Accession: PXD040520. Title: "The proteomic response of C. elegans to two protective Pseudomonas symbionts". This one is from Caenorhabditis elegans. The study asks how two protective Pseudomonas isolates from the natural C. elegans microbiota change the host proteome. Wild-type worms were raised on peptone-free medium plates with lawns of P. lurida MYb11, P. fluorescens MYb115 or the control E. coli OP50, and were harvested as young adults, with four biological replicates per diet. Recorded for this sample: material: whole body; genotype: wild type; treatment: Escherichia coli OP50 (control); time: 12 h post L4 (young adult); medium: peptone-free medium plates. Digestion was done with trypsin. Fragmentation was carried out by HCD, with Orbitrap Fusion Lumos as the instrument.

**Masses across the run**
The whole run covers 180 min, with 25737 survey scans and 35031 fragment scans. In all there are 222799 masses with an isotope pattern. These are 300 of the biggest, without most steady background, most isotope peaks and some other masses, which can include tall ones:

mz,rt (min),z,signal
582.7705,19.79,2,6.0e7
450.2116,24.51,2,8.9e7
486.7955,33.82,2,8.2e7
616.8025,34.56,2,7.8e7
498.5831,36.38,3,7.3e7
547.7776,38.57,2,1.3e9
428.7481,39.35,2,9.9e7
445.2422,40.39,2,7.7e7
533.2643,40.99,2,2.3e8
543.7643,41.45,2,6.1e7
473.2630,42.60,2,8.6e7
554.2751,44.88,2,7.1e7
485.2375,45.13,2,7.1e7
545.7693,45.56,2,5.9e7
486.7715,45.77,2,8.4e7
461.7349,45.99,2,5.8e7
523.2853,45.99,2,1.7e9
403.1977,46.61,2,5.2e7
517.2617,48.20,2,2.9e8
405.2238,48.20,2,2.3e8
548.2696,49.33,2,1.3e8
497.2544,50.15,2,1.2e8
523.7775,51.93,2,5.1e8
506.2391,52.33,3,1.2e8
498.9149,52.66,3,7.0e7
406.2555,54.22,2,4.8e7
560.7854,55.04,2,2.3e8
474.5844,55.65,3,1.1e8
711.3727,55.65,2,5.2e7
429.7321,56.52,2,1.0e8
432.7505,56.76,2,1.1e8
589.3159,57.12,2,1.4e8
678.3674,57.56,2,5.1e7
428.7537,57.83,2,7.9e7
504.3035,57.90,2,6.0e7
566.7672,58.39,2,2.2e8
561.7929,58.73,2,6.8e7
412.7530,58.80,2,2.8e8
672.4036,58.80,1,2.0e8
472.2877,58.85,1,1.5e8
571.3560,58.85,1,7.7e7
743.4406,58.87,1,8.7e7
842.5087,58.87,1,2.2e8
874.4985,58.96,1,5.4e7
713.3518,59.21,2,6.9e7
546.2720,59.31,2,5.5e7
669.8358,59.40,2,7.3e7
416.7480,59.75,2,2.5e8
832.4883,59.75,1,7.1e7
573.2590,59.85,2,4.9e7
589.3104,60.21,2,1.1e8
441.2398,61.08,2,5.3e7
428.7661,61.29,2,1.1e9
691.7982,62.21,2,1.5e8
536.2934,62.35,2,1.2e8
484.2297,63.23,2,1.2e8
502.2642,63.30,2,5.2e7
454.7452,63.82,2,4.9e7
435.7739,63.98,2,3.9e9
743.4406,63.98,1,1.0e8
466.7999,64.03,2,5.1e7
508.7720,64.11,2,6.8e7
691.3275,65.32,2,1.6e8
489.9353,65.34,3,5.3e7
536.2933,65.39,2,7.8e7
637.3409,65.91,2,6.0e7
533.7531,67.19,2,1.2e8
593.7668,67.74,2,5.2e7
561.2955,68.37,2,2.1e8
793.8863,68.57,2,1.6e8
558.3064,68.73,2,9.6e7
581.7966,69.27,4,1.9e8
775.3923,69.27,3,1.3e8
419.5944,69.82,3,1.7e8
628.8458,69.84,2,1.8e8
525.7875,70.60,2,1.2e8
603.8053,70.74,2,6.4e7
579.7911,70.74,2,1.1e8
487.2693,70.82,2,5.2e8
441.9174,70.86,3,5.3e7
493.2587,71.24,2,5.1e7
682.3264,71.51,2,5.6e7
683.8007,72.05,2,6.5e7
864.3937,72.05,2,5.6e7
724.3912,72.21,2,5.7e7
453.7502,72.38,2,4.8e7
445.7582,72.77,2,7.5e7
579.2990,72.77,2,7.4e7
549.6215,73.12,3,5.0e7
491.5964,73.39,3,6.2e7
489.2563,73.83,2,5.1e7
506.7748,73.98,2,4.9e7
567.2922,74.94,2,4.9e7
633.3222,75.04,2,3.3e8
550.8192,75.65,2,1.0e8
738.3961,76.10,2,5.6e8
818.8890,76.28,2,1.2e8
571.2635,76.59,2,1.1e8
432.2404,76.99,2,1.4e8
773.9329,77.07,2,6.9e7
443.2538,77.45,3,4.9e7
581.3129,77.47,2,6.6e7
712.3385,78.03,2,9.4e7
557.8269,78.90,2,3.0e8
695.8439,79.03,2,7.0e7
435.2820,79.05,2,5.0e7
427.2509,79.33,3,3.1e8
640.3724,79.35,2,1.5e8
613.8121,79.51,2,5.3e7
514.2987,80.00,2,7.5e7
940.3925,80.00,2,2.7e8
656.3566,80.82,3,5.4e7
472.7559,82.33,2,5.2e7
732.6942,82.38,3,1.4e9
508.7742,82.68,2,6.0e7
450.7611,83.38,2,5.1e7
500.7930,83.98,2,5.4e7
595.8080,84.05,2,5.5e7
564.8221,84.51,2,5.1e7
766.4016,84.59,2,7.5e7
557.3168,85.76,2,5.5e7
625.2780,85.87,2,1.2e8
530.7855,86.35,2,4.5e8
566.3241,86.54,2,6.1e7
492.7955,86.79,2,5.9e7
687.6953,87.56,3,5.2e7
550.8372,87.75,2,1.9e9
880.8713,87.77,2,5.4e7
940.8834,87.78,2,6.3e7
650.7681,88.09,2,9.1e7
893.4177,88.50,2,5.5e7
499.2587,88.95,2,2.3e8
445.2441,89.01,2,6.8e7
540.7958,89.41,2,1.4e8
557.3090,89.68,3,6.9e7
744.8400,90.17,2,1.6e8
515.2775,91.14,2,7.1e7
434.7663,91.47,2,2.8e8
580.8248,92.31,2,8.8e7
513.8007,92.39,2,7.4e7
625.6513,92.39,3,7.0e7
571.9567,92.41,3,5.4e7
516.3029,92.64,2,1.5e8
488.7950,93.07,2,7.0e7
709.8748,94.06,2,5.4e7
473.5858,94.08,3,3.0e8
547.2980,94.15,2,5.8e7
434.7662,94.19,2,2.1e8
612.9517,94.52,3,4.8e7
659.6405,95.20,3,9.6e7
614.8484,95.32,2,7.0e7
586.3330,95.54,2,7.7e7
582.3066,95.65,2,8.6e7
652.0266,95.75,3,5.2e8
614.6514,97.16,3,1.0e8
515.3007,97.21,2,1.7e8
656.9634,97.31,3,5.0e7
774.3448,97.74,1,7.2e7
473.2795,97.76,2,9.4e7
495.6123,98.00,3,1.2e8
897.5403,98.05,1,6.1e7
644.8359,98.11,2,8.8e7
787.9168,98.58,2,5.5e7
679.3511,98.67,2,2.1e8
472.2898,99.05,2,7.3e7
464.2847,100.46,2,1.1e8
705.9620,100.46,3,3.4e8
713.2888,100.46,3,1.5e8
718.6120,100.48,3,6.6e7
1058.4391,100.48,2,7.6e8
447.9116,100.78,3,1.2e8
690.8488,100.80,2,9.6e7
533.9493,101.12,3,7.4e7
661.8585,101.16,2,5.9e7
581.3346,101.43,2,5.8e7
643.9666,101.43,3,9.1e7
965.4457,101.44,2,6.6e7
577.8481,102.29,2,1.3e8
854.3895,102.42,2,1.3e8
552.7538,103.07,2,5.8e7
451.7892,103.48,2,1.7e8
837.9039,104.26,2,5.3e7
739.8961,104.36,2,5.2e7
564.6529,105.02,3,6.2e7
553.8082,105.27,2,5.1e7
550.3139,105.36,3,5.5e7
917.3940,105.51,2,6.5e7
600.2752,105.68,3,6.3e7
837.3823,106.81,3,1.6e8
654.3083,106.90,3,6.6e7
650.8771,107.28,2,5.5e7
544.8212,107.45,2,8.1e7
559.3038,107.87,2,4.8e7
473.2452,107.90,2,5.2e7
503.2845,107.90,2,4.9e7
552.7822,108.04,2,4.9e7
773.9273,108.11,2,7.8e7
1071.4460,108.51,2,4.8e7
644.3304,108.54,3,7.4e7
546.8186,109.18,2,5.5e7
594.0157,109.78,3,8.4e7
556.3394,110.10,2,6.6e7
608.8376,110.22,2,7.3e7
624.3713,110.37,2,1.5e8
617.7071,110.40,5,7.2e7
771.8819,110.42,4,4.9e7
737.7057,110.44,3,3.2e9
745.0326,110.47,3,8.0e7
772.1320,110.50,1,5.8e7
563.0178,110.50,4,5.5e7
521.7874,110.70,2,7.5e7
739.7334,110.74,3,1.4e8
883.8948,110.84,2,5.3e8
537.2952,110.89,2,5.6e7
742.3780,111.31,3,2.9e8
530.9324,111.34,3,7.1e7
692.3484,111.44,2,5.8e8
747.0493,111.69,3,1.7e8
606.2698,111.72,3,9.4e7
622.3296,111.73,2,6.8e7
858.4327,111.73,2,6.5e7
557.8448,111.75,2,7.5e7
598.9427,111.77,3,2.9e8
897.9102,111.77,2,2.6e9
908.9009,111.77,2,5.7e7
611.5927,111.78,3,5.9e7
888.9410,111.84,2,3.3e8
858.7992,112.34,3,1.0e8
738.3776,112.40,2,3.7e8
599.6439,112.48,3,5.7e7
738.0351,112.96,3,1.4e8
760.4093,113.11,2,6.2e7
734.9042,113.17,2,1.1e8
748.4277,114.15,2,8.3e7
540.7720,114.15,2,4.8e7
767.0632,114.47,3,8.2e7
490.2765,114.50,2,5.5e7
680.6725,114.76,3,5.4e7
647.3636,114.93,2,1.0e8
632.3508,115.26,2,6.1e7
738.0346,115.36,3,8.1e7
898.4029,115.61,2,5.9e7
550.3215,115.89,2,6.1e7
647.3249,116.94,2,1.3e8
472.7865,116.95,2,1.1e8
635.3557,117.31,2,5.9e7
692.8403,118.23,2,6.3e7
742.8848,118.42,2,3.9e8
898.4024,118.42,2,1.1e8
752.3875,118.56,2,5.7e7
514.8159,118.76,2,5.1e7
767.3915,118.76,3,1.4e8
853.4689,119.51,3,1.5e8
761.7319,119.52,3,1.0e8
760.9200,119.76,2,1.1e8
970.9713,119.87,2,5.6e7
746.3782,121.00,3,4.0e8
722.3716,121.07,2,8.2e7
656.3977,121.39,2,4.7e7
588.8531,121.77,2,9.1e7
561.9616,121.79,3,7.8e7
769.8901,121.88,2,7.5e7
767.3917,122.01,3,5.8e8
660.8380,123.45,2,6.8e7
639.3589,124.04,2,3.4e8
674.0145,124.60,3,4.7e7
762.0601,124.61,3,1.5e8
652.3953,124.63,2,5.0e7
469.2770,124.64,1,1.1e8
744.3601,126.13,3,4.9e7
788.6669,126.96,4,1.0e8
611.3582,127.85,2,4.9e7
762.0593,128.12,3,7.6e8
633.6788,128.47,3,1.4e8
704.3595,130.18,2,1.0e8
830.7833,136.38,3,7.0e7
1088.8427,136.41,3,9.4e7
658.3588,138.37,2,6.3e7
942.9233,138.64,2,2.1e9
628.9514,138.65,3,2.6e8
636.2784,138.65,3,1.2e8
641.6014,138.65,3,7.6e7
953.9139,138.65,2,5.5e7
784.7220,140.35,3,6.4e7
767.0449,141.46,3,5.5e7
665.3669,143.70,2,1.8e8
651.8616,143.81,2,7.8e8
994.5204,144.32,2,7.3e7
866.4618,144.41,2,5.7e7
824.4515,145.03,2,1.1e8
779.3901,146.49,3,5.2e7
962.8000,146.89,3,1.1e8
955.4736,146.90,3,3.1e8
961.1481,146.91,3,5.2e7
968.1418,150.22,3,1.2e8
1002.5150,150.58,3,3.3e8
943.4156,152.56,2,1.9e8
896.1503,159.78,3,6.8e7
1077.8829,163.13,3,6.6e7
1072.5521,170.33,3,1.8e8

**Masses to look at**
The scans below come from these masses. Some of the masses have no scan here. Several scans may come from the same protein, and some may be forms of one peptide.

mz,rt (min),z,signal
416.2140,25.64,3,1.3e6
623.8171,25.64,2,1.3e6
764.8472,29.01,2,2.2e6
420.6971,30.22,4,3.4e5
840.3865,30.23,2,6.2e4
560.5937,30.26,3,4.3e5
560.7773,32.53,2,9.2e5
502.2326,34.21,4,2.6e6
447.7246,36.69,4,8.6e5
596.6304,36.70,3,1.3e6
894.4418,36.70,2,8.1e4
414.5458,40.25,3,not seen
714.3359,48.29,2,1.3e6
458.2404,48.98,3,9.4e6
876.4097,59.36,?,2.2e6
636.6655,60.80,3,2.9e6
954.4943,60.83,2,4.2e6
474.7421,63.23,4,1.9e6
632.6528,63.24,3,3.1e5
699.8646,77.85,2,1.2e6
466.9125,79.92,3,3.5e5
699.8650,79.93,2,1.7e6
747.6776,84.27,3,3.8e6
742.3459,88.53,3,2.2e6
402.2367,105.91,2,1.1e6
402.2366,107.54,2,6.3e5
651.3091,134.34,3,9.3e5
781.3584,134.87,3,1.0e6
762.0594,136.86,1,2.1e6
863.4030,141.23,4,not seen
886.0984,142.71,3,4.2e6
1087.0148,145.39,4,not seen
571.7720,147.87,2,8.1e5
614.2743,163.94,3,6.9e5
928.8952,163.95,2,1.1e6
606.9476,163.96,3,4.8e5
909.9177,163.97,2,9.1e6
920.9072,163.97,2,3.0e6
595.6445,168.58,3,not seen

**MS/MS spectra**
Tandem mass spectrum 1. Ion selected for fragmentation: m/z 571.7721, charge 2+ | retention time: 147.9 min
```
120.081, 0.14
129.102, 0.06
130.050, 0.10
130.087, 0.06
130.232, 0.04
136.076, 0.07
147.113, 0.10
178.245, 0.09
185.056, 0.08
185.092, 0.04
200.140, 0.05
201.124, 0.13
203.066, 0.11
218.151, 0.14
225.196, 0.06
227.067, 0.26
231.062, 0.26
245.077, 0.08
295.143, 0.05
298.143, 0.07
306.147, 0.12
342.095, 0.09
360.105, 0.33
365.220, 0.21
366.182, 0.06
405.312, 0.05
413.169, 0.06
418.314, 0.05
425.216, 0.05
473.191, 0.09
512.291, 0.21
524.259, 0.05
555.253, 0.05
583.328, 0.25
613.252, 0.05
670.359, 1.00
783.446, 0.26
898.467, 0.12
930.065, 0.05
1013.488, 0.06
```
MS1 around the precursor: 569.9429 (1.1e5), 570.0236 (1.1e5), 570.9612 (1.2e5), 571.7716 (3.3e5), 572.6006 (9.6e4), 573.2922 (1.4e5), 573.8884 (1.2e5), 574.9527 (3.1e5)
Likeliest peptide: (ac)-SDDLSAFFAK (confidence 0.99)
Source protein: Protein CDV3 homolog (CELE_F42A10.5, Q20310)
Peaks accounted for:
y1 147.113
y2 218.151
y3 365.220
y4 512.291
y5 583.328
y6 670.359
y7 783.446
y8 898.467
y9 1013.488
b1 130.050
b2 245.077
b3 360.105
b4 473.191
y1-H2O 129.102
y1-NH3 130.087
y2-H2O 200.140
y2-NH3 201.124
b2-H2O 227.067
b3-H2O 342.095
b6-H2O 613.252
internal DD-CO 203.066
internal DD 231.062
internal FF 295.143
internal SAF 306.147
internal AFF 366.182
F immonium 120.081

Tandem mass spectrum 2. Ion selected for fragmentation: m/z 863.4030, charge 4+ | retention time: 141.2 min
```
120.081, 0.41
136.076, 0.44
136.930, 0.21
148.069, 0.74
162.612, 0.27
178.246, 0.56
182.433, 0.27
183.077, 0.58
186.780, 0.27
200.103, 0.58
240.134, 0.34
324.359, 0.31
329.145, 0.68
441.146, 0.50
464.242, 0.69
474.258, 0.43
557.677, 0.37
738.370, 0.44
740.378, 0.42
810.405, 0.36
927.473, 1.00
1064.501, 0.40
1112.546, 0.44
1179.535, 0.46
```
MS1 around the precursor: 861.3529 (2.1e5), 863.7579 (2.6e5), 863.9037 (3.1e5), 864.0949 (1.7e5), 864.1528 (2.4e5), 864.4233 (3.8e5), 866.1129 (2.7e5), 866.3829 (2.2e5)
Likeliest peptide: AQEAFSN(deam)GDFDTALTHFTAAIEANPGSAM(ox)LHAK (confidence 0.55)
Source protein: STI1 domain-containing protein (hip-1, G5EE04), if the peptide is right
Peaks accounted for:
y9 927.473
y9++ 464.242
y11 1112.546
b2 200.103
b3 329.145
b2-NH3 183.077
F immonium 120.081

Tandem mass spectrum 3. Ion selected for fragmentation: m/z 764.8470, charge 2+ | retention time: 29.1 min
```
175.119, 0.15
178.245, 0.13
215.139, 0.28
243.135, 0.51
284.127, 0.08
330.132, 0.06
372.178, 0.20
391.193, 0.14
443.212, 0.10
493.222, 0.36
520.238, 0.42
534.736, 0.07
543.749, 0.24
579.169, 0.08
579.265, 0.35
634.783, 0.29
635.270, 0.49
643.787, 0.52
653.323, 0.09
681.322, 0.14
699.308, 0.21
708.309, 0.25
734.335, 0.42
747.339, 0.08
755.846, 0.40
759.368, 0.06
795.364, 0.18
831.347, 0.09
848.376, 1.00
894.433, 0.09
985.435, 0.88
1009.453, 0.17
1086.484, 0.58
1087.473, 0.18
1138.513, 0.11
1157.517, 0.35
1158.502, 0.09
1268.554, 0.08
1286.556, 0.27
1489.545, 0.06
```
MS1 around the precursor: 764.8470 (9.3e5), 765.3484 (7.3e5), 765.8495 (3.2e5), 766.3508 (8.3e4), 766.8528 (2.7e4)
Likeliest peptide: LEEATHNVDESER (confidence 0.99)
Source protein: Tropomyosin isoforms a/b/d/f (lev-11, Q22866)
Peaks accounted for:
y1 175.119
y3 391.193
y4 520.238
y5 635.270
y6 734.335
y7 848.376
y8 985.435
y8++ 493.222
y9 1086.484
y9++ 543.749
y10 1157.517
y10++ 579.265
y11 1286.556
y11++ 643.787
y12++ 708.309
b2 243.135
b3 372.178
b4 443.212
b6 681.322
b7 795.364
b8 894.433
b9 1009.453
b10 1138.513
y7-NH3 831.347
y9-H2O++ 534.736
y11-H2O 1268.554
y11-H2O++ 634.783
y12-H2O++ 699.308
a2 215.139
a6 653.323
parent-H2O++ 755.846
internal EEA 330.132

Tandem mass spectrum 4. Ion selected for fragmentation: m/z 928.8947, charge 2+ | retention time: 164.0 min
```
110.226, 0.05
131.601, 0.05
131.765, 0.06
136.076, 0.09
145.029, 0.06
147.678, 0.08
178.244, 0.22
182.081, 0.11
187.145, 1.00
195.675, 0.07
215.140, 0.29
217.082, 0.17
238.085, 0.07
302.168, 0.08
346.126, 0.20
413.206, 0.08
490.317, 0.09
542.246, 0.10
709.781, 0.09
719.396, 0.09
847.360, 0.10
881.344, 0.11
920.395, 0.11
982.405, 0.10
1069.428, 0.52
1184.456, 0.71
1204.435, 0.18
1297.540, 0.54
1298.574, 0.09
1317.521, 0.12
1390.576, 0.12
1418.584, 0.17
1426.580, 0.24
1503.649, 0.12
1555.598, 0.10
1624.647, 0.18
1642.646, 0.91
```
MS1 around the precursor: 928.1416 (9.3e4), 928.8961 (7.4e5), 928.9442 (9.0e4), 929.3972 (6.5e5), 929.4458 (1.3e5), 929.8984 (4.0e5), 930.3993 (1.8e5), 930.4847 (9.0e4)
Likeliest peptide: TISEELDSTFQELSGY and a potassium ion in place of a proton (+37.956 Da), position not fixed by the fragments (confidence 0.90)
Source protein: Tropomyosin isoforms a/b/d/f (lev-11, Q22866)
Peaks accounted for:
y1 182.081
y7 881.344
y8 982.405
y9 1069.428
y10 1184.456
y11 1297.540
y12 1426.580
y13 1555.598
y14 1642.646
b2 215.140
b3 302.168
b12 1418.584
y14-H2O 1624.647
b4-H2O 413.206
b5-H2O 542.246
a2 187.145
a12 1390.576
parent-NH3++ 920.395
internal SE 217.082
internal SEE 346.126
Y immonium 136.076

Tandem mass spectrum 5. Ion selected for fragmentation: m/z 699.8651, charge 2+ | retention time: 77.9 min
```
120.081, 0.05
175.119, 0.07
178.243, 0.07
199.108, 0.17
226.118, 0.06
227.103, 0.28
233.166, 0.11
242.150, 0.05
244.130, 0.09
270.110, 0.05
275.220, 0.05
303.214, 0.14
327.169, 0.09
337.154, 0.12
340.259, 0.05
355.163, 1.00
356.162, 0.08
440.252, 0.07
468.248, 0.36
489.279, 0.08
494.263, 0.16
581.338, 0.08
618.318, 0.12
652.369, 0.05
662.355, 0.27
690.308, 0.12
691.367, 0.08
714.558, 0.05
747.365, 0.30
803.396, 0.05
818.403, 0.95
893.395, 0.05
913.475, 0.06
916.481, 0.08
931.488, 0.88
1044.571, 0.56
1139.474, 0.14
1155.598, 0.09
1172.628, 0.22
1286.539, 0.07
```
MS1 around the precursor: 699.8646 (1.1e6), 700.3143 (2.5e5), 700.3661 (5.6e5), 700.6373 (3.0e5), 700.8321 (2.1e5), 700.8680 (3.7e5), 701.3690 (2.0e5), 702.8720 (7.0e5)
Likeliest peptide: (+26)-EAQLLAEEADRK (confidence 0.90)
Source protein: Tropomyosin isoforms a/b/d/f (lev-11, Q22866)
Peaks accounted for:
y2 303.214
y4 489.279
y5 618.318
y6 747.365
y7 818.403
y8 931.488
y9 1044.571
y10 1172.628
b2 227.103
b3 355.163
b4 468.248
b6 652.369
y8-H2O 913.475
y10-NH3 1155.598
b3-H2O 337.154
a2 199.108
a3 327.169
a4 440.252
internal QL 242.150

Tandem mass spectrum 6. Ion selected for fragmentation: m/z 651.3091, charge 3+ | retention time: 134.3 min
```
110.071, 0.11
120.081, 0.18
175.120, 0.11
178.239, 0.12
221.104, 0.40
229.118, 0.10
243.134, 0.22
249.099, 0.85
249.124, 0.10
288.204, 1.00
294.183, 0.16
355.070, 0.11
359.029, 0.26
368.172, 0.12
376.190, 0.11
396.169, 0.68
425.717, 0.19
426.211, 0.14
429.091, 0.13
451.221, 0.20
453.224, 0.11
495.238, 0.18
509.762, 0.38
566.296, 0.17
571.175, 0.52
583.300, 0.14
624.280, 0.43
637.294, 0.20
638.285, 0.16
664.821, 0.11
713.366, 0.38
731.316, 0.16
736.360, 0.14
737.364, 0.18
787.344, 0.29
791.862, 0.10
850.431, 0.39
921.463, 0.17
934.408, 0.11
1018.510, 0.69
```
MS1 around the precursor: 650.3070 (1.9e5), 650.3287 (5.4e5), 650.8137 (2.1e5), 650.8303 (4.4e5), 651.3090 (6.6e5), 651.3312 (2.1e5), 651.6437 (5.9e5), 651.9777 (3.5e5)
Likeliest peptide: (pyro)-QHFVEYFPAHFYDLR (confidence 0.99)
Source protein: ATP synthase subunit d, mitochondrial (atp-5, Q17763)
Peaks accounted for:
y1 175.120
y2 288.204
y4 566.296
y5 713.366
y6 850.431
y6++ 425.717
y7 921.463
y8 1018.510
y8++ 509.762
y9++ 583.300
y10++ 664.821
b2 249.099
b3 396.169
b4 495.238
b5 624.280
b6 787.344
b7 934.408
a2 221.104
a3 368.172
internal VE 229.118
internal FVE 376.190
internal FPAH 453.224
internal PAHFYD 731.316
H immonium 110.071
F immonium 120.081

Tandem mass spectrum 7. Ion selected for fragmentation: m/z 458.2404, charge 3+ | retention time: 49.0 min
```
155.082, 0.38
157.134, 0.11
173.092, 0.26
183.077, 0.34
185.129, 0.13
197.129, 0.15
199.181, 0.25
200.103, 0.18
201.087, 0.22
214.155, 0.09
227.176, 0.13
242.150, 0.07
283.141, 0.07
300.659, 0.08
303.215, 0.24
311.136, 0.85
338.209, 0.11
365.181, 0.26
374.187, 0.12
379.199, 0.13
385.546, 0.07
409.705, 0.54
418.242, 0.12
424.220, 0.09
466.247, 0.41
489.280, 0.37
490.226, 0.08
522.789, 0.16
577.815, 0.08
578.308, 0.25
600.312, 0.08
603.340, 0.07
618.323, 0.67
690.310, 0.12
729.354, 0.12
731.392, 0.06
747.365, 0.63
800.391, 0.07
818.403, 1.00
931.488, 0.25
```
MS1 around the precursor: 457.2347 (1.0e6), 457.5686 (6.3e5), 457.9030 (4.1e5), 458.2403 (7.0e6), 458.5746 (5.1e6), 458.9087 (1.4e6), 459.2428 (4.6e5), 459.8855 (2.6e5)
Against scan 5, this peptide measures about 26.02 Da lighter. The peaks in common include that scan's y2, y4, y5, y6, y7 and y8. Moved by the same mass: that scan's b2 to 201.087.
Likeliest peptide: EAQLLAEEADRK (confidence 0.99)
Source protein: Tropomyosin isoforms a/b/d/f (lev-11, Q22866)
Peaks accounted for:
y2 303.215
y3 418.242
y4 489.280
y5 618.323
y6 747.365
y6++ 374.187
y7 818.403
y7++ 409.705
y8 931.488
y8++ 466.247
y9++ 522.789
b2 201.087
y5-H2O 600.312
y5-H2O++ 300.659
y6-H2O 729.354
y6-H2O++ 365.181
y7-H2O 800.391
y10-H2O++ 577.815
y10-NH3++ 578.308
b2-H2O 183.077
b3-H2O 311.136
b4-H2O 424.220
a2 173.092
internal LA-CO 157.134
internal LA 185.129
internal LL-CO 199.181
internal AQ 200.103
internal QL-CO 214.155
internal LL 227.176
internal QL 242.150

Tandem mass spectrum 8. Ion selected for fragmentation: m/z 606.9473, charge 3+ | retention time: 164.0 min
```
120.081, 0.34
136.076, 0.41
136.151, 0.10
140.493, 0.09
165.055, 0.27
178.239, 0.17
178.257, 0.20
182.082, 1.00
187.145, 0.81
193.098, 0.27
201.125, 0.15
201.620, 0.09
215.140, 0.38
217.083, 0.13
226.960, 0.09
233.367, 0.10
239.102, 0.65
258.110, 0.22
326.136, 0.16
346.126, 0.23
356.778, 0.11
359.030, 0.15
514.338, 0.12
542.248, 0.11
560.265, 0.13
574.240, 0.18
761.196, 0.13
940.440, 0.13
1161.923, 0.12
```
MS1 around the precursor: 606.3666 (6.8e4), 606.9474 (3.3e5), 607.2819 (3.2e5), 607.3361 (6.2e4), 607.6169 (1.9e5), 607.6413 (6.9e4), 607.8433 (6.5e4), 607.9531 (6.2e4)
Likeliest peptide: TISEELDSTFQELSGY (confidence 0.90)
Source protein: Tropomyosin isoforms a/b/d/f (lev-11, Q22866)
Peaks accounted for:
y1 182.082
y2 239.102
y3 326.136
b2 215.140
b5-H2O 542.248
a2 187.145
internal IS 201.125
internal SE 217.083
internal QE 258.110
internal SEE 346.126
F immonium 120.081
Y immonium 136.076

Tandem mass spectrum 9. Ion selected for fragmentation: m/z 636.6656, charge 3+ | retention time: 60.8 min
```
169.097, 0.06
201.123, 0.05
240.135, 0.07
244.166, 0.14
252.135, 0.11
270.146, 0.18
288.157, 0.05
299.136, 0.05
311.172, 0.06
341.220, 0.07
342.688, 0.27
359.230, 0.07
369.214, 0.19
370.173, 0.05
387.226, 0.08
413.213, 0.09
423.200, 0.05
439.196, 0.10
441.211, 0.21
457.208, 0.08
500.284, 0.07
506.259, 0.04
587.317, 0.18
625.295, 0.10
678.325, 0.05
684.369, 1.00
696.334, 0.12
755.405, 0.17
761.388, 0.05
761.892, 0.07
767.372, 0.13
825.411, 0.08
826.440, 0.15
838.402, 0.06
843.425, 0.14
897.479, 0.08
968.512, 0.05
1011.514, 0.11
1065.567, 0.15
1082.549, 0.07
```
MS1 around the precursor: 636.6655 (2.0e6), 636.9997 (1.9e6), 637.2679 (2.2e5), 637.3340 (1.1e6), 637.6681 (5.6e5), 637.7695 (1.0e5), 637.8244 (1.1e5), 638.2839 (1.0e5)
Likeliest peptide: LSSVPSGGSAPAAAAPSGGAAPK (confidence 0.99)
Source protein: Large ribosomal subunit protein P2 (rplp-2.1, O01504)
Peaks accounted for:
y2 244.166
y6 500.284
y7 587.317
y8 684.369
y8++ 342.688
y9 755.405
y10 826.440
y11 897.479
y12 968.512
y13 1065.567
y19++ 761.388
b2 201.123
b3 288.157
b4 387.226
b10 843.425
b12 1011.514
b13 1082.549
b3-H2O 270.146
b4-H2O 369.214
b10-H2O 825.411
a4 359.230
internal AP 169.097
internal APA 240.135
internal PSGG 299.136
internal APAA 311.172
internal PSGGA 370.173
internal PSGGAA 441.211
internal PSGGSA 457.208
y19++ iso1 761.892

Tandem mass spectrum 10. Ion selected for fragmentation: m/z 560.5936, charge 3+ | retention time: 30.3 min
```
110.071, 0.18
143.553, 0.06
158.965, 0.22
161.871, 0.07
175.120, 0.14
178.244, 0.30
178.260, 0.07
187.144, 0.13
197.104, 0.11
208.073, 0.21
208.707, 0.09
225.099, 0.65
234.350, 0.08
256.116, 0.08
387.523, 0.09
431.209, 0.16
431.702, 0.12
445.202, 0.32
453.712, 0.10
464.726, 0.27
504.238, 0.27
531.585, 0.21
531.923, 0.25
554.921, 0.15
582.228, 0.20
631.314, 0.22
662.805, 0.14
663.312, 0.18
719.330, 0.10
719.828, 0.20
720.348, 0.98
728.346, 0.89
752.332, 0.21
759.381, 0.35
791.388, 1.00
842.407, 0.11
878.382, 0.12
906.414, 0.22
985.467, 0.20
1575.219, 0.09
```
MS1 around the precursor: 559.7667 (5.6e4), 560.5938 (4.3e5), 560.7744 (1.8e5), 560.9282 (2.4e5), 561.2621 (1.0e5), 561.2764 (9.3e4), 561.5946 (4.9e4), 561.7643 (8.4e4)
Likeliest peptide: SHNQDLGHAGSC(cam)LQR (confidence 0.99)
Source protein: Collagen alpha-2(IV) chain (let-2, P17140)
Peaks accounted for:
y1 175.120
y6 720.348
y7 791.388
y8++ 464.726
y9 985.467
y13++ 728.346
y14+++ 531.585
b2 225.099
b5 582.228
b7 752.332
b8++ 445.202
y12-NH3++ 662.805
y13-H2O++ 719.330
y13-NH3++ 719.828
a2 197.104
parent-NH3+++ 554.921
H immonium 110.071
y14+++ iso1 531.923
y12-NH3++ iso1 663.312

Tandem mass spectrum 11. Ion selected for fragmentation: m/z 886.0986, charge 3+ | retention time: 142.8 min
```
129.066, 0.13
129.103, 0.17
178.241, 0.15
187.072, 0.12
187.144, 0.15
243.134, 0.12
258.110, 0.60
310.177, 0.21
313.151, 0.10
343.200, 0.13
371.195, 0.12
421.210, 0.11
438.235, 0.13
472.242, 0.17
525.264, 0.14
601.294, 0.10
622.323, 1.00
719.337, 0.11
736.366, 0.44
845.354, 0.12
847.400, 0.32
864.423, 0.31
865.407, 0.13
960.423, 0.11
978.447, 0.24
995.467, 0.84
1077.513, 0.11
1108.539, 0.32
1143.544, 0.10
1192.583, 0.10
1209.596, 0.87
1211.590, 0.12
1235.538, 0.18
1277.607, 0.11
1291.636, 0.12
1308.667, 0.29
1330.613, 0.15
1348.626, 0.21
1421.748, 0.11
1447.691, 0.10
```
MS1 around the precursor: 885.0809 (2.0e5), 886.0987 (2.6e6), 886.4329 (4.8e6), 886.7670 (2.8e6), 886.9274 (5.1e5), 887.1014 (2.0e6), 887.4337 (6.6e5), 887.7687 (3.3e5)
Likeliest peptide: AGELTEEDFDKIVTIMQNPSQYK (confidence 0.99)
Source protein: Small ribosomal subunit protein uS13 (rps-18, O18240)
Peaks accounted for:
y2 310.177
y3 438.235
y4 525.264
y5 622.323
y6 736.366
y7 864.423
y8 995.467
y9 1108.539
y10 1209.596
y11 1308.667
y12 1421.748
y19++ 1143.544
b2 129.066
b3 258.110
b4 371.195
b5 472.242
b8 845.354
b11 1235.538
b12 1348.626
b13 1447.691
y1-H2O 129.103
y3-NH3 421.210
y6-NH3 719.337
y7-NH3 847.400
y8-NH3 978.447
y10-NH3 1192.583
y11-NH3 1291.636
b12-H2O 1330.613
a4 343.200
internal GE 187.072
internal EL 243.134
internal PSQ 313.151

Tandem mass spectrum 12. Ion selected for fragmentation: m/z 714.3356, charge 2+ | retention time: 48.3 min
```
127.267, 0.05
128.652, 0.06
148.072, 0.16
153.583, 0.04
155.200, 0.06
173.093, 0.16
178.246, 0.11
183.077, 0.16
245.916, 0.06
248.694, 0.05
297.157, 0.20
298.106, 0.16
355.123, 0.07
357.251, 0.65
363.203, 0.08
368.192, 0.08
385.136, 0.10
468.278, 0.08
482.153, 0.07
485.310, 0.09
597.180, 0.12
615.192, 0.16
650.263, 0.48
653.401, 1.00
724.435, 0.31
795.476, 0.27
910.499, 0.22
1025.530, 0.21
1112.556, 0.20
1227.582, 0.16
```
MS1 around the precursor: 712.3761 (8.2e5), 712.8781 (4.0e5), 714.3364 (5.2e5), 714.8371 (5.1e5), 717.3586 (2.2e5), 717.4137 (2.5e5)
Likeliest peptide: EADSDDAAPAQPLK (confidence 0.99)
Source protein: PAT complex subunit CCDC47 (ccdc-47, Q23382)
Peaks accounted for:
y3 357.251
y4 485.310
y6 653.401
y7 724.435
y8 795.476
y9 910.499
y10 1025.530
y11 1112.556
y12 1227.582
y4-NH3 468.278
b2-H2O 183.077
b3-H2O 298.106
b4-H2O 385.136
b6-H2O 615.192
a2 173.093
internal PAQ 297.157
internal APAQ 368.192

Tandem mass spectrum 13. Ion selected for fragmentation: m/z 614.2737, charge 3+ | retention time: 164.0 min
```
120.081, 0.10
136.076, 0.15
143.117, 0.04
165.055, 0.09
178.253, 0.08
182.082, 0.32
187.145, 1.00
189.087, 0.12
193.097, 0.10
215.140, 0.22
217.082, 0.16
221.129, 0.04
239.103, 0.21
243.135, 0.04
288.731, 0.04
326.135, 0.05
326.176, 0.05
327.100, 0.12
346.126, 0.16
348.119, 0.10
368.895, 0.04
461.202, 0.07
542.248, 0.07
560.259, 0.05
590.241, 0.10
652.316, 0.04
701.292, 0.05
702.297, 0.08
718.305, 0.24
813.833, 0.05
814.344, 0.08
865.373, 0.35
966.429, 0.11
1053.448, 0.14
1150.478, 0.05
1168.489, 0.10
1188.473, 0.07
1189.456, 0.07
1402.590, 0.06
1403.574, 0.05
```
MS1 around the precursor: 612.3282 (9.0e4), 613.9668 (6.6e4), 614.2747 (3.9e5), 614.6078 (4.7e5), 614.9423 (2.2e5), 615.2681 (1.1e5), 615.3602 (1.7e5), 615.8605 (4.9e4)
Compared with scan 8, this peptide measures about 21.98 Da heavier. Shared peaks include that scan's b2, y1, y2 and y3.
Likeliest peptide: TISEELDSTFQELSGY with a sodium ion in place of a proton (+21.982 Da) (unlocalised) (confidence 0.90)
Source protein: Tropomyosin isoforms a/b/d/f (lev-11, Q22866)
Peaks accounted for:
y1 182.082
y2 239.103
y3 326.135
y5 590.241
y6 718.305
y7 865.373
y8 966.429
y9 1053.448
y10 1168.489
b2 215.140
b5 560.259
b12 1402.590
y10-H2O 1150.478
b5-H2O 542.248
a2 187.145
internal ST 189.087
internal SE 217.082
internal EL 243.135
internal SEE 346.126
F immonium 120.081
Y immonium 136.076

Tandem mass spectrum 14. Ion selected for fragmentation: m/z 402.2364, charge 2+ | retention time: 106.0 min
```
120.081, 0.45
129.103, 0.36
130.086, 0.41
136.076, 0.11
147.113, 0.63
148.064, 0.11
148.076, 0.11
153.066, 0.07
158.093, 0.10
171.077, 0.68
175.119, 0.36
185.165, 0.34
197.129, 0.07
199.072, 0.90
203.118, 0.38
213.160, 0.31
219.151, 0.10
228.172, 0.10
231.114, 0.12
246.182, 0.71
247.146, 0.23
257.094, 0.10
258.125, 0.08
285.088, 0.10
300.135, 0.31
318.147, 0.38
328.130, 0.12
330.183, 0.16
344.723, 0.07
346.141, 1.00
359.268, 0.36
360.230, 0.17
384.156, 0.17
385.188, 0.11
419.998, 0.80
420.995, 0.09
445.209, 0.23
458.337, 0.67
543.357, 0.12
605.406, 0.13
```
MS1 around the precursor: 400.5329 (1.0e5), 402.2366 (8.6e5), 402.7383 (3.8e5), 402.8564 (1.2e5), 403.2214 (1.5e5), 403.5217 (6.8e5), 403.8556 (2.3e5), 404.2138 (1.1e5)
Likeliest peptide: (+26)-DGFVLVK (confidence 0.85)
Source protein: Collagen alpha-2(IV) chain (let-2, P17140)
Peaks accounted for:
y1 147.113
y2 246.182
y3 359.268
y4 458.337
y5 605.406
b2 199.072
b3 346.141
b4 445.209
y1-H2O 129.103
y1-NH3 130.086
y2-H2O 228.172
b3-H2O 328.130
a2 171.077
a3 318.147
internal VL-CO 185.165
internal VL 213.160
internal FV-CO 219.151
internal FV 247.146
internal FVL 360.230
F immonium 120.081

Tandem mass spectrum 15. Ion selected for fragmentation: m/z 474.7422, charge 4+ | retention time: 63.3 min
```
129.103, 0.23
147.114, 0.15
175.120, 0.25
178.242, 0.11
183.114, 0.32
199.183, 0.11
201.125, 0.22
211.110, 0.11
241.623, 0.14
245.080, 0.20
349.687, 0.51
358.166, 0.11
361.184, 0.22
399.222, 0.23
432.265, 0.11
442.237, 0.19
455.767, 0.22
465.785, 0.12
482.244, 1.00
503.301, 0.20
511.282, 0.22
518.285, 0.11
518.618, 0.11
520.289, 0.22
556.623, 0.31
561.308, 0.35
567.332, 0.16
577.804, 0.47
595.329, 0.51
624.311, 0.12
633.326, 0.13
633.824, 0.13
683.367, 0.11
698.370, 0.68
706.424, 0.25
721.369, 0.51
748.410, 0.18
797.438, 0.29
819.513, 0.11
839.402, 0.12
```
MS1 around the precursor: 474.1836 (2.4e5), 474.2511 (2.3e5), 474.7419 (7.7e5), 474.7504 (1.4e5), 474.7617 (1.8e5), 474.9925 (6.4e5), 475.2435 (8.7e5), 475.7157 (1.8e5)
Likeliest peptide: EVDRLEDELVHEKER (confidence 0.99)
Source protein: Tropomyosin isoforms a/b/d/f (lev-11, Q22866)
Peaks accounted for:
y1 175.120
y3 432.265
y4 561.308
y5 698.370
y5++ 349.687
y6 797.438
y6++ 399.222
y7++ 455.767
y8++ 520.289
y9++ 577.804
y12+++ 518.285
y13+++ 556.623
y8-H2O++ 511.282
y10-H2O++ 633.326
b2-H2O 211.110
b4-H2O 482.244
b4-H2O++ 241.623
b5-H2O 595.329
b7-H2O 839.402
a2 201.125
internal ED 245.080
internal LED 358.166
y12+++ iso1 518.618
y10-H2O++ iso1 633.824

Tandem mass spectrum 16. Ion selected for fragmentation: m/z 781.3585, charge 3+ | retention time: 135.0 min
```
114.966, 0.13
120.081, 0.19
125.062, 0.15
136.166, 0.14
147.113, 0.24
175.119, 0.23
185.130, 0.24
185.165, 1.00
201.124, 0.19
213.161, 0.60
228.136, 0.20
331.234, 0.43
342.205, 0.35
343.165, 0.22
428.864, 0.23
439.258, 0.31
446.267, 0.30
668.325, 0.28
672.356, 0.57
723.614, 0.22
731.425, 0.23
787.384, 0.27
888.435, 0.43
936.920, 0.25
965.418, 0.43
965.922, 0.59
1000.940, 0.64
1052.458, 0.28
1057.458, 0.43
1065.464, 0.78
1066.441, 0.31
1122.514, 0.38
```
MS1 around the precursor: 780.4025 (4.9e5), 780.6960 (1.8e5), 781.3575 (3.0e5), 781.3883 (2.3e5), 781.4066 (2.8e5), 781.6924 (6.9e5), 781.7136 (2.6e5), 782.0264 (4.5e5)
Likeliest peptide: VLEAGGLDC(cam)DMENANSVVDALK, carrying a sodium ion in place of a proton (+21.982 Da) at an undetermined site (confidence 0.40)
Source protein: Large ribosomal subunit protein P2 (rplp-2.1, O01504), if the peptide is right
Peaks accounted for:
y1 147.113
y3 331.234
y4 446.267
y7 731.425
y17++ 936.920
y18++ 965.418
y19++ 1000.940
y20++ 1065.464
b2 213.161
b3 342.205
a2 185.165
internal AL 185.130
internal GGL 228.136
y18++ iso1 965.922

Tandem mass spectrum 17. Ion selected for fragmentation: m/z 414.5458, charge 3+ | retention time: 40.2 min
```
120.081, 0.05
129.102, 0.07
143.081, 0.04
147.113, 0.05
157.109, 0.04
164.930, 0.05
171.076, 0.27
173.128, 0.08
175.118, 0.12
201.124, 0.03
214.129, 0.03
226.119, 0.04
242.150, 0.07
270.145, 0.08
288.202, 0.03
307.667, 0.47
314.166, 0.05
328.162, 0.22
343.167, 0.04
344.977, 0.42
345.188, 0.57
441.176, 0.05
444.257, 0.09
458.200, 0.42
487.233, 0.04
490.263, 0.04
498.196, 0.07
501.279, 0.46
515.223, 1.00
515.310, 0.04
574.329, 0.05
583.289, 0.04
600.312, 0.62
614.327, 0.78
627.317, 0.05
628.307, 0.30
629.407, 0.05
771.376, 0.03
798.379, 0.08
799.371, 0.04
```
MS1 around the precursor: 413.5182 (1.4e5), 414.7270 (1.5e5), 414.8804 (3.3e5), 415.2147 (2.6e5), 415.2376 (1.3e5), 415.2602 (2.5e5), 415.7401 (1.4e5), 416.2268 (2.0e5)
Likeliest peptide: RGEDGLP(ox)GVP(ox)GR (confidence 0.75)
Source protein: Collagen alpha-2(IV) chain (let-2, P17140), if the peptide is right
Peaks accounted for:
y1 175.118
y3 345.188
y4 444.257
y5 501.279
y6 614.327
y6++ 307.667
b2 214.129
b4 458.200
b5 515.223
b6 628.307
b8 798.379
y1-H2O 157.109
y3-NH3 328.162
b4-NH3 441.176
b5-NH3 498.196
a6 600.312
internal P(ox)G-CO 143.081
internal P(ox)G 171.076
internal P(ox)GV 270.145

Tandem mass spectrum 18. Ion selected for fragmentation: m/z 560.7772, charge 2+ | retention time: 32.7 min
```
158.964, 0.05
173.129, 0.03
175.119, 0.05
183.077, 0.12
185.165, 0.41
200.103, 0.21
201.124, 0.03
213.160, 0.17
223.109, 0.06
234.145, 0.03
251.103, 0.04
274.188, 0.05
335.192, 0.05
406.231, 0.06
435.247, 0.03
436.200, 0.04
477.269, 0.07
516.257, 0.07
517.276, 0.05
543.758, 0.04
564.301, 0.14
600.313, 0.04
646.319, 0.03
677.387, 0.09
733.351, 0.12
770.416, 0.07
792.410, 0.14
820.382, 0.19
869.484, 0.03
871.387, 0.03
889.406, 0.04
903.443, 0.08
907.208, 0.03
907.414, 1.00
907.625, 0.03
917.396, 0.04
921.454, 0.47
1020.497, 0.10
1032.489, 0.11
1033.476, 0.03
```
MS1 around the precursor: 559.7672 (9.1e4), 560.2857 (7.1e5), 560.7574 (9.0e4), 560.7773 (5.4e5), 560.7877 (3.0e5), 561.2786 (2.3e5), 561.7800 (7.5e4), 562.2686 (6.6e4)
Likeliest peptide: AQEDLSAATSK (confidence 0.99)
Source protein: Tropomyosin isoforms a/b/d/f (lev-11, Q22866)
Peaks accounted for:
y2 234.145
y3 335.192
y4 406.231
y5 477.269
y6 564.301
y7 677.387
y8 792.410
y9 921.454
b2 200.103
y9-H2O 903.443
y10-NH3 1032.489
y10-H2O++ 516.257
b2-NH3 183.077
Further peaks fit a co-eluting peptide: VLSSSENEVR/2 at m/z 560.29, with y1 175.119, b2 213.160, y2 274.188, y4 517.276, y5 646.319, y6 733.351, y7 820.382, y8 907.414, y9 1020.497

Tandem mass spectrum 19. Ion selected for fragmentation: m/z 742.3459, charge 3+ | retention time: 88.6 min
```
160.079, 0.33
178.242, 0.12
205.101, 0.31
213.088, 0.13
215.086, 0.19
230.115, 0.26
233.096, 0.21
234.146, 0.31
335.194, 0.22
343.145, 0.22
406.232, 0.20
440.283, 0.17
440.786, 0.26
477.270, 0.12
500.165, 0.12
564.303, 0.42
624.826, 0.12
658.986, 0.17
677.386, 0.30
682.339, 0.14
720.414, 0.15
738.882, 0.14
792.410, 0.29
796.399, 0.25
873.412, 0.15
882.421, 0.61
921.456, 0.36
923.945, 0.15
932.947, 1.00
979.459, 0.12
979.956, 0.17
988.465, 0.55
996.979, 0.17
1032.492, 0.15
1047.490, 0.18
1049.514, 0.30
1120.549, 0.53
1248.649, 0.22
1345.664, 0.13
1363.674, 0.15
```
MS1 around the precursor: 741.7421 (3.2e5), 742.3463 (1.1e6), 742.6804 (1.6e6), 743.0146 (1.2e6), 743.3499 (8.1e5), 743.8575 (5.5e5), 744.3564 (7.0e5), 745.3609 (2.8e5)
Compared with scan 18, this peptide measures about 1104.48 Da heavier. Recurring here: that scan's y2, y3, y4, y5, y6, y7, y8 and y9.
Likeliest peptide: MTQTGDDLDKAQEDLSAATSK (confidence 0.99)
Source protein: Tropomyosin isoforms a/b/d/f (lev-11, Q22866)
Peaks accounted for:
y2 234.146
y3 335.194
y4 406.232
y5 477.270
y6 564.303
y7 677.386
y8 792.410
y9 921.456
y10 1049.514
y11 1120.549
y12 1248.649
y12++ 624.826
y13 1363.674
y13++ 682.339
y14++ 738.882
y15++ 796.399
y17++ 882.421
y18++ 932.947
y19++ 996.979
y20++ 1047.490
b2 233.096
y10-NH3 1032.492
y13-H2O 1345.664
y17-H2O++ 873.412
y18-H2O++ 923.945
y19-NH3++ 988.465
b2-H2O 215.086
b3-H2O 343.145
a2 205.101
internal TQ 230.115

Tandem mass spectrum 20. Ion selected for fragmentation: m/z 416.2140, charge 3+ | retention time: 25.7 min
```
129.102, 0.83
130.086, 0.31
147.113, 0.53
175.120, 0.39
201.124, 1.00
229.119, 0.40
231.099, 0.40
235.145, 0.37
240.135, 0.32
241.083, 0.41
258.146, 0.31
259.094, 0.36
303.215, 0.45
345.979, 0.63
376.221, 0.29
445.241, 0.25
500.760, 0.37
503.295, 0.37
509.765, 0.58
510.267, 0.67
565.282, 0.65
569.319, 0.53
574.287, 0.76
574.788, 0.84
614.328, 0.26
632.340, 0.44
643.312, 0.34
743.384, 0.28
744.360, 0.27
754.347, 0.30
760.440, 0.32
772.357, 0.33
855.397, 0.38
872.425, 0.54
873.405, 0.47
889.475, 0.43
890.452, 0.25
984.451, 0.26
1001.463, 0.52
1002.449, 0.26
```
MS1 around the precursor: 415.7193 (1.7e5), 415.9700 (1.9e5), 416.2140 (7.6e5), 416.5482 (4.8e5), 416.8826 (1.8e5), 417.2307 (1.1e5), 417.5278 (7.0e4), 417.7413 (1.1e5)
Likeliest peptide: VEEELRDTQK (confidence 0.99)
Source protein: Tropomyosin isoforms a/b/d/f (lev-11, Q22866)
Peaks accounted for:
y1 147.113
y3 376.221
y6 760.440
y7 889.475
y7++ 445.241
y8++ 509.765
y9++ 574.287
b2 229.119
y1-H2O 129.102
y1-NH3 130.086
y2-NH3 258.146
y8-H2O++ 500.760
y9-H2O++ 565.282
a2 201.124
y8++ iso1 510.267
y9++ iso1 574.788

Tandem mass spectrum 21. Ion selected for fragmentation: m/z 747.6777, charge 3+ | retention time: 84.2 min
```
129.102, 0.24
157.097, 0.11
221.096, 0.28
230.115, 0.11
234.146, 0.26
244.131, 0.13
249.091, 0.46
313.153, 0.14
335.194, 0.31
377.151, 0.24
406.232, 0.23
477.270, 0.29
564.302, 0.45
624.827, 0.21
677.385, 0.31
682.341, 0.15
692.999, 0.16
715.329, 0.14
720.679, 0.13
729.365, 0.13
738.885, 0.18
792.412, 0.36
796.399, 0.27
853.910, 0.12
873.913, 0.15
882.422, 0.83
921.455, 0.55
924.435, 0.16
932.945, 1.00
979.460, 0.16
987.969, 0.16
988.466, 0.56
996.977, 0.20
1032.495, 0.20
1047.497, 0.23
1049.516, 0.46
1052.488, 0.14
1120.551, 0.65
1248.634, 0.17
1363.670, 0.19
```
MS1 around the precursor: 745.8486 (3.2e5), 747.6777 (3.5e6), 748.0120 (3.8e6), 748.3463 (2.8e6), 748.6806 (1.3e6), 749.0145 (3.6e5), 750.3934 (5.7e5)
Relative to scan 19, the neutral mass is about 16.00 Da heavier. Recurring here: that scan's y13, y13++, y14++, y15++, y17++, y18++, y19++ and y20++. Moved by the same mass: scan 19's b2 to 249.091.
Likeliest peptide: M(ox)TQTGDDLDKAQEDLSAATSK (confidence 0.99)
Source protein: Tropomyosin isoforms a/b/d/f (lev-11, Q22866)
Peaks accounted for:
y2 234.146
y3 335.194
y4 406.232
y5 477.270
y6 564.302
y7 677.385
y8 792.412
y9 921.455
y10 1049.516
y11 1120.551
y12++ 624.827
y13 1363.670
y13++ 682.341
y14++ 738.885
y15++ 796.399
y16++ 853.910
y17++ 882.422
y18++ 932.945
y19++ 996.977
y20++ 1047.497
b2 249.091
b3 377.151
y1-H2O 129.102
y10-NH3 1032.495
y17-NH3++ 873.913
y18-NH3++ 924.435
y19-H2O++ 987.969
y19-NH3++ 988.466
b3-CH4SO 313.153
a2 221.096
internal TQ 230.115
internal DK 244.131

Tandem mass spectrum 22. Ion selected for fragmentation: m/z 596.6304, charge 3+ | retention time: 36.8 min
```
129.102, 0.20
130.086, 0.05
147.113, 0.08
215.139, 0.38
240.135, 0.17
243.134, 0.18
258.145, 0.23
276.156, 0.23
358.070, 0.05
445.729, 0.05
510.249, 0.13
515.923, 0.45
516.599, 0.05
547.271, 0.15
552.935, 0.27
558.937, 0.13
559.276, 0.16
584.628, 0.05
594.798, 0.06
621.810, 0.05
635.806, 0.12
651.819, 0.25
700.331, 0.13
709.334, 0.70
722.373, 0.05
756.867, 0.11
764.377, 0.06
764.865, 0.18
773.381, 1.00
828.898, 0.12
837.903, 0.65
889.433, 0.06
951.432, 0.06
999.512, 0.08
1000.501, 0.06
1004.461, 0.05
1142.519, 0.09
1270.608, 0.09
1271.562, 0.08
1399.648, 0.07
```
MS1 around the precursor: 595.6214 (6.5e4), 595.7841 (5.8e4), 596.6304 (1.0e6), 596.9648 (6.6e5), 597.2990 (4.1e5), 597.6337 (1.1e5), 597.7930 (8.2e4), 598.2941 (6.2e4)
Likeliest peptide: IEKDNALDRADAAEEK (confidence 0.99)
Source protein: Tropomyosin isoforms a/b/d/f (lev-11, Q22866)
Peaks accounted for:
y1 147.113
y2 276.156
y5 547.271
y8 889.433
y9 1004.461
y10++ 559.276
y11++ 594.798
y12++ 651.819
y13++ 709.334
y14++ 773.381
y14+++ 515.923
y15++ 837.903
y15+++ 558.937
b2 243.134
b14++ 756.867
y1-H2O 129.102
y1-NH3 130.086
y2-H2O 258.145
y13-H2O 1399.648
y13-H2O++ 700.331
y14-H2O++ 764.377
y14-NH3++ 764.865
y15-H2O++ 828.898
a2 215.139

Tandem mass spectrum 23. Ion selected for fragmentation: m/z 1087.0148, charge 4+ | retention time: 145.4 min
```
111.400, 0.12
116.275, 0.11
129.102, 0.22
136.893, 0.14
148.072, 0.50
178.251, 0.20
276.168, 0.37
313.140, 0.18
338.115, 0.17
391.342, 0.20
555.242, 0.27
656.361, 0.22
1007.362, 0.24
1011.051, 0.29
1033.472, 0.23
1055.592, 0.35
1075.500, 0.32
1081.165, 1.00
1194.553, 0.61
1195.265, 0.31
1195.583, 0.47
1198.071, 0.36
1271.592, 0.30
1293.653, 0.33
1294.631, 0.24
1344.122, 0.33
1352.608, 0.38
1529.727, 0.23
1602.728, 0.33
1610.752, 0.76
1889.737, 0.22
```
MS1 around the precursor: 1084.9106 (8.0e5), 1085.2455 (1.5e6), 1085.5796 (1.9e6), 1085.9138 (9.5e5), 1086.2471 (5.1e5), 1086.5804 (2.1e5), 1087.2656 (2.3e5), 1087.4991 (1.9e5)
Likeliest peptide: none found

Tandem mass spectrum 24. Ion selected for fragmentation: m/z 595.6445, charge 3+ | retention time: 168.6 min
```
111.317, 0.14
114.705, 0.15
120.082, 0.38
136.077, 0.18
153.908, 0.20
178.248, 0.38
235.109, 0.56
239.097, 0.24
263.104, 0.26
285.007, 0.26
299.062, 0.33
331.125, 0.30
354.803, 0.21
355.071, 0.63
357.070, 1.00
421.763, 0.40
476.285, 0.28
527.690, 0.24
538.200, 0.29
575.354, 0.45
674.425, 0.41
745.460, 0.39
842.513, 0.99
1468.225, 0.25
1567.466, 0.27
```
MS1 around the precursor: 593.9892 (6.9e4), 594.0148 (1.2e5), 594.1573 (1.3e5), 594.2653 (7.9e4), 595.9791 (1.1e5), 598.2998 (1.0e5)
Likeliest peptide: DFAFSFDIPAVVSTIR (confidence 0.90)
Source protein: Arrestin C-terminal-like domain-containing protein (arrd-14, O17983)
Peaks accounted for:
y4 476.285
y5 575.354
y6 674.425
y7 745.460
y8 842.513
y8++ 421.763
b2 263.104
a2 235.109
F immonium 120.082

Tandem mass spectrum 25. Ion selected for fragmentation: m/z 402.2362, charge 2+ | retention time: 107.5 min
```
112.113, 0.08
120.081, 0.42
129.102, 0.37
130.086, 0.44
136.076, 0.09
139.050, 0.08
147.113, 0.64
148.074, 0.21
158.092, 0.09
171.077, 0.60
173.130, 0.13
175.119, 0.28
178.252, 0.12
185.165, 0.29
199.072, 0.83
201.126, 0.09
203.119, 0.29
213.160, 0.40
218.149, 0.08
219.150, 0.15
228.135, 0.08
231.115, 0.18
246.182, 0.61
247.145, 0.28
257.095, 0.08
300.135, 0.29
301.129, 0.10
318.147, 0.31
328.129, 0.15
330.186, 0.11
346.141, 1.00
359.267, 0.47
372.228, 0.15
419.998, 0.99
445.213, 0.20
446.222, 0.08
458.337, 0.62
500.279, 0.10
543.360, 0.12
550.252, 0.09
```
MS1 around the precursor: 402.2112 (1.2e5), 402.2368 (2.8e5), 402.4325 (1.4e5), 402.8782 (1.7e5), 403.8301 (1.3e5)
Same precursor as scan 14, but 2 min later. Recurring here: that scan's b2, b3, b4, y1, y2, y3 and y4.
Likeliest peptide: (+26)-DGFVLVK (confidence 0.85)
Source protein: Collagen alpha-2(IV) chain (let-2, P17140)
Peaks accounted for:
y1 147.113
y2 246.182
y3 359.267
y4 458.337
b2 199.072
b3 346.141
b4 445.213
y1-H2O 129.102
y1-NH3 130.086
b3-H2O 328.129
a2 171.077
a3 318.147
internal VL-CO 185.165
internal VL 213.160
internal FV-CO 219.150
internal FV 247.145
F immonium 120.081

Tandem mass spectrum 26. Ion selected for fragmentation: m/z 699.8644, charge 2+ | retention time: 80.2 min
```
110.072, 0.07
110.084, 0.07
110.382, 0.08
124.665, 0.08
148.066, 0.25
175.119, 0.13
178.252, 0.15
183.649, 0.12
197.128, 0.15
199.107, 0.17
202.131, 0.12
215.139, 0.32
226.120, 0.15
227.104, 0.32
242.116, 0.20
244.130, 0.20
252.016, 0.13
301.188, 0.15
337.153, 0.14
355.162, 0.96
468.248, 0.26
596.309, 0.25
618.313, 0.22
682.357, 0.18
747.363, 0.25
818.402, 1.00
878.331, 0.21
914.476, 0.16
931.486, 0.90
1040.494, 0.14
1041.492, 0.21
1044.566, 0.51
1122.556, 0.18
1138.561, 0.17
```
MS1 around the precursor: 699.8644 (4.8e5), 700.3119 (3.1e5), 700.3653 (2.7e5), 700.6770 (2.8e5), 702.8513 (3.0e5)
The same precursor as scan 5, but 2 min later. Shared peaks include that scan's b2, b3, b4, y5, y6, y7, y8 and y9.
Likeliest peptide: (+26)-EAQLLAEEADRK (confidence 0.85)
Source protein: Tropomyosin isoforms a/b/d/f (lev-11, Q22866)
Peaks accounted for:
y5 618.313
y6 747.363
y7 818.402
y8 931.486
y9 1044.566
b2 227.104
b3 355.162
b4 468.248
b3-H2O 337.153
a2 199.107

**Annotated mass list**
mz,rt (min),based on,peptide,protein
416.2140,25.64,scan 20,VEEELRDTQK,lev-11
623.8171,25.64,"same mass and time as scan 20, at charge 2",VEEELRDTQK,lev-11
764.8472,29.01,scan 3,LEEATHNVDESER,lev-11
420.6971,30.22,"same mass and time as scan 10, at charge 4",SHNQDLGHAGSC(cam)LQR,let-2
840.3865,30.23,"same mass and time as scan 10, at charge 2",SHNQDLGHAGSC(cam)LQR,let-2
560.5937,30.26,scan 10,SHNQDLGHAGSC(cam)LQR,let-2
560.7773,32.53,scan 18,AQEDLSAATSK,lev-11
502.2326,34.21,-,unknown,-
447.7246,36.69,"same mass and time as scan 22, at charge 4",IEKDNALDRADAAEEK,lev-11
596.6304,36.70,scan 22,IEKDNALDRADAAEEK,lev-11
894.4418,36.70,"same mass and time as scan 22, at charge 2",IEKDNALDRADAAEEK,lev-11
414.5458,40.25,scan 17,RGEDGLP(ox)GVP(ox)GR (uncertain),"let-2, if the peptide is right"
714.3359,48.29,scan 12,EADSDDAAPAQPLK,ccdc-47
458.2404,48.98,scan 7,EAQLLAEEADRK,lev-11
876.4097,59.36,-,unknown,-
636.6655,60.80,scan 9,LSSVPSGGSAPAAAAPSGGAAPK,rplp-2.1
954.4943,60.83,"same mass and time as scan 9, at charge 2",LSSVPSGGSAPAAAAPSGGAAPK,rplp-2.1
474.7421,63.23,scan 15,EVDRLEDELVHEKER,lev-11
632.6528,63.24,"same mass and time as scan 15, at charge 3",EVDRLEDELVHEKER,lev-11
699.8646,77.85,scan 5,(+26)-EAQLLAEEADRK,lev-11
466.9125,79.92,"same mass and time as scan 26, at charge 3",(+26)-EAQLLAEEADRK,lev-11
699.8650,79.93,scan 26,(+26)-EAQLLAEEADRK,lev-11
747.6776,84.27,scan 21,M(ox)TQTGDDLDKAQEDLSAATSK,lev-11
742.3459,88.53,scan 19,MTQTGDDLDKAQEDLSAATSK,lev-11
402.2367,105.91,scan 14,(+26)-DGFVLVK,let-2
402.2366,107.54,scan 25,(+26)-DGFVLVK,let-2
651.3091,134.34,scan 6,(pyro)-QHFVEYFPAHFYDLR,atp-5
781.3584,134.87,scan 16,"VLEAGGLDC(cam)DMENANSVVDALK and a sodium ion in place of a proton (+21.982 Da), position not fixed by the fragments (only a guess)","rplp-2.1, if the peptide is right"
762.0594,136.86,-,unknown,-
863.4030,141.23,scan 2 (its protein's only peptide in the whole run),AQEAFSN(deam)GDFDTALTHFTAAIEANPGSAM(ox)LHAK (uncertain),"hip-1, if the peptide is right (rests on one peptide)"
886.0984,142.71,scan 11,AGELTEEDFDKIVTIMQNPSQYK,rps-18
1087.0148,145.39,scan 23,unknown,-
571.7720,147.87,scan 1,(ac)-SDDLSAFFAK,Protein CDV3 homolog (Q20310)
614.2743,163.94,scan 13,TISEELDSTFQELSGY + a sodium ion in place of a proton (+21.982 Da) (site open),lev-11
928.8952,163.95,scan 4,TISEELDSTFQELSGY with a potassium ion in place of a proton (+37.956 Da); the site is not settled,lev-11
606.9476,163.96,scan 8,TISEELDSTFQELSGY,lev-11
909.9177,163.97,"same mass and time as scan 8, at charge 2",TISEELDSTFQELSGY,lev-11
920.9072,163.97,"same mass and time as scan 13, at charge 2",TISEELDSTFQELSGY with a sodium ion in place of a proton (+21.982 Da); the site is not settled,lev-11
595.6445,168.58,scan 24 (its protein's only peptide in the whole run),DFAFSFDIPAVVSTIR,arrd-14 (rests on one peptide)

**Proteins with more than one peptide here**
- Scans 3, 4, 5, 7, 8, 13, 15, 18, 19, 20, 21, 22 and 26: 8 peptides of Tropomyosin isoforms a/b/d/f (lev-11, Q22866). These scans cover residues 13-28, 39-48, 50-70, 113-125, 150-161, 252-266 and 269-284 of its 284 residues.
- Scans 10, 14 and 25: 2 peptides of Collagen alpha-2(IV) chain (let-2, P17140). These scans cover residues 1530-1536 and 1568-1582 of its 1758 residues. Scan 17 may belong here too.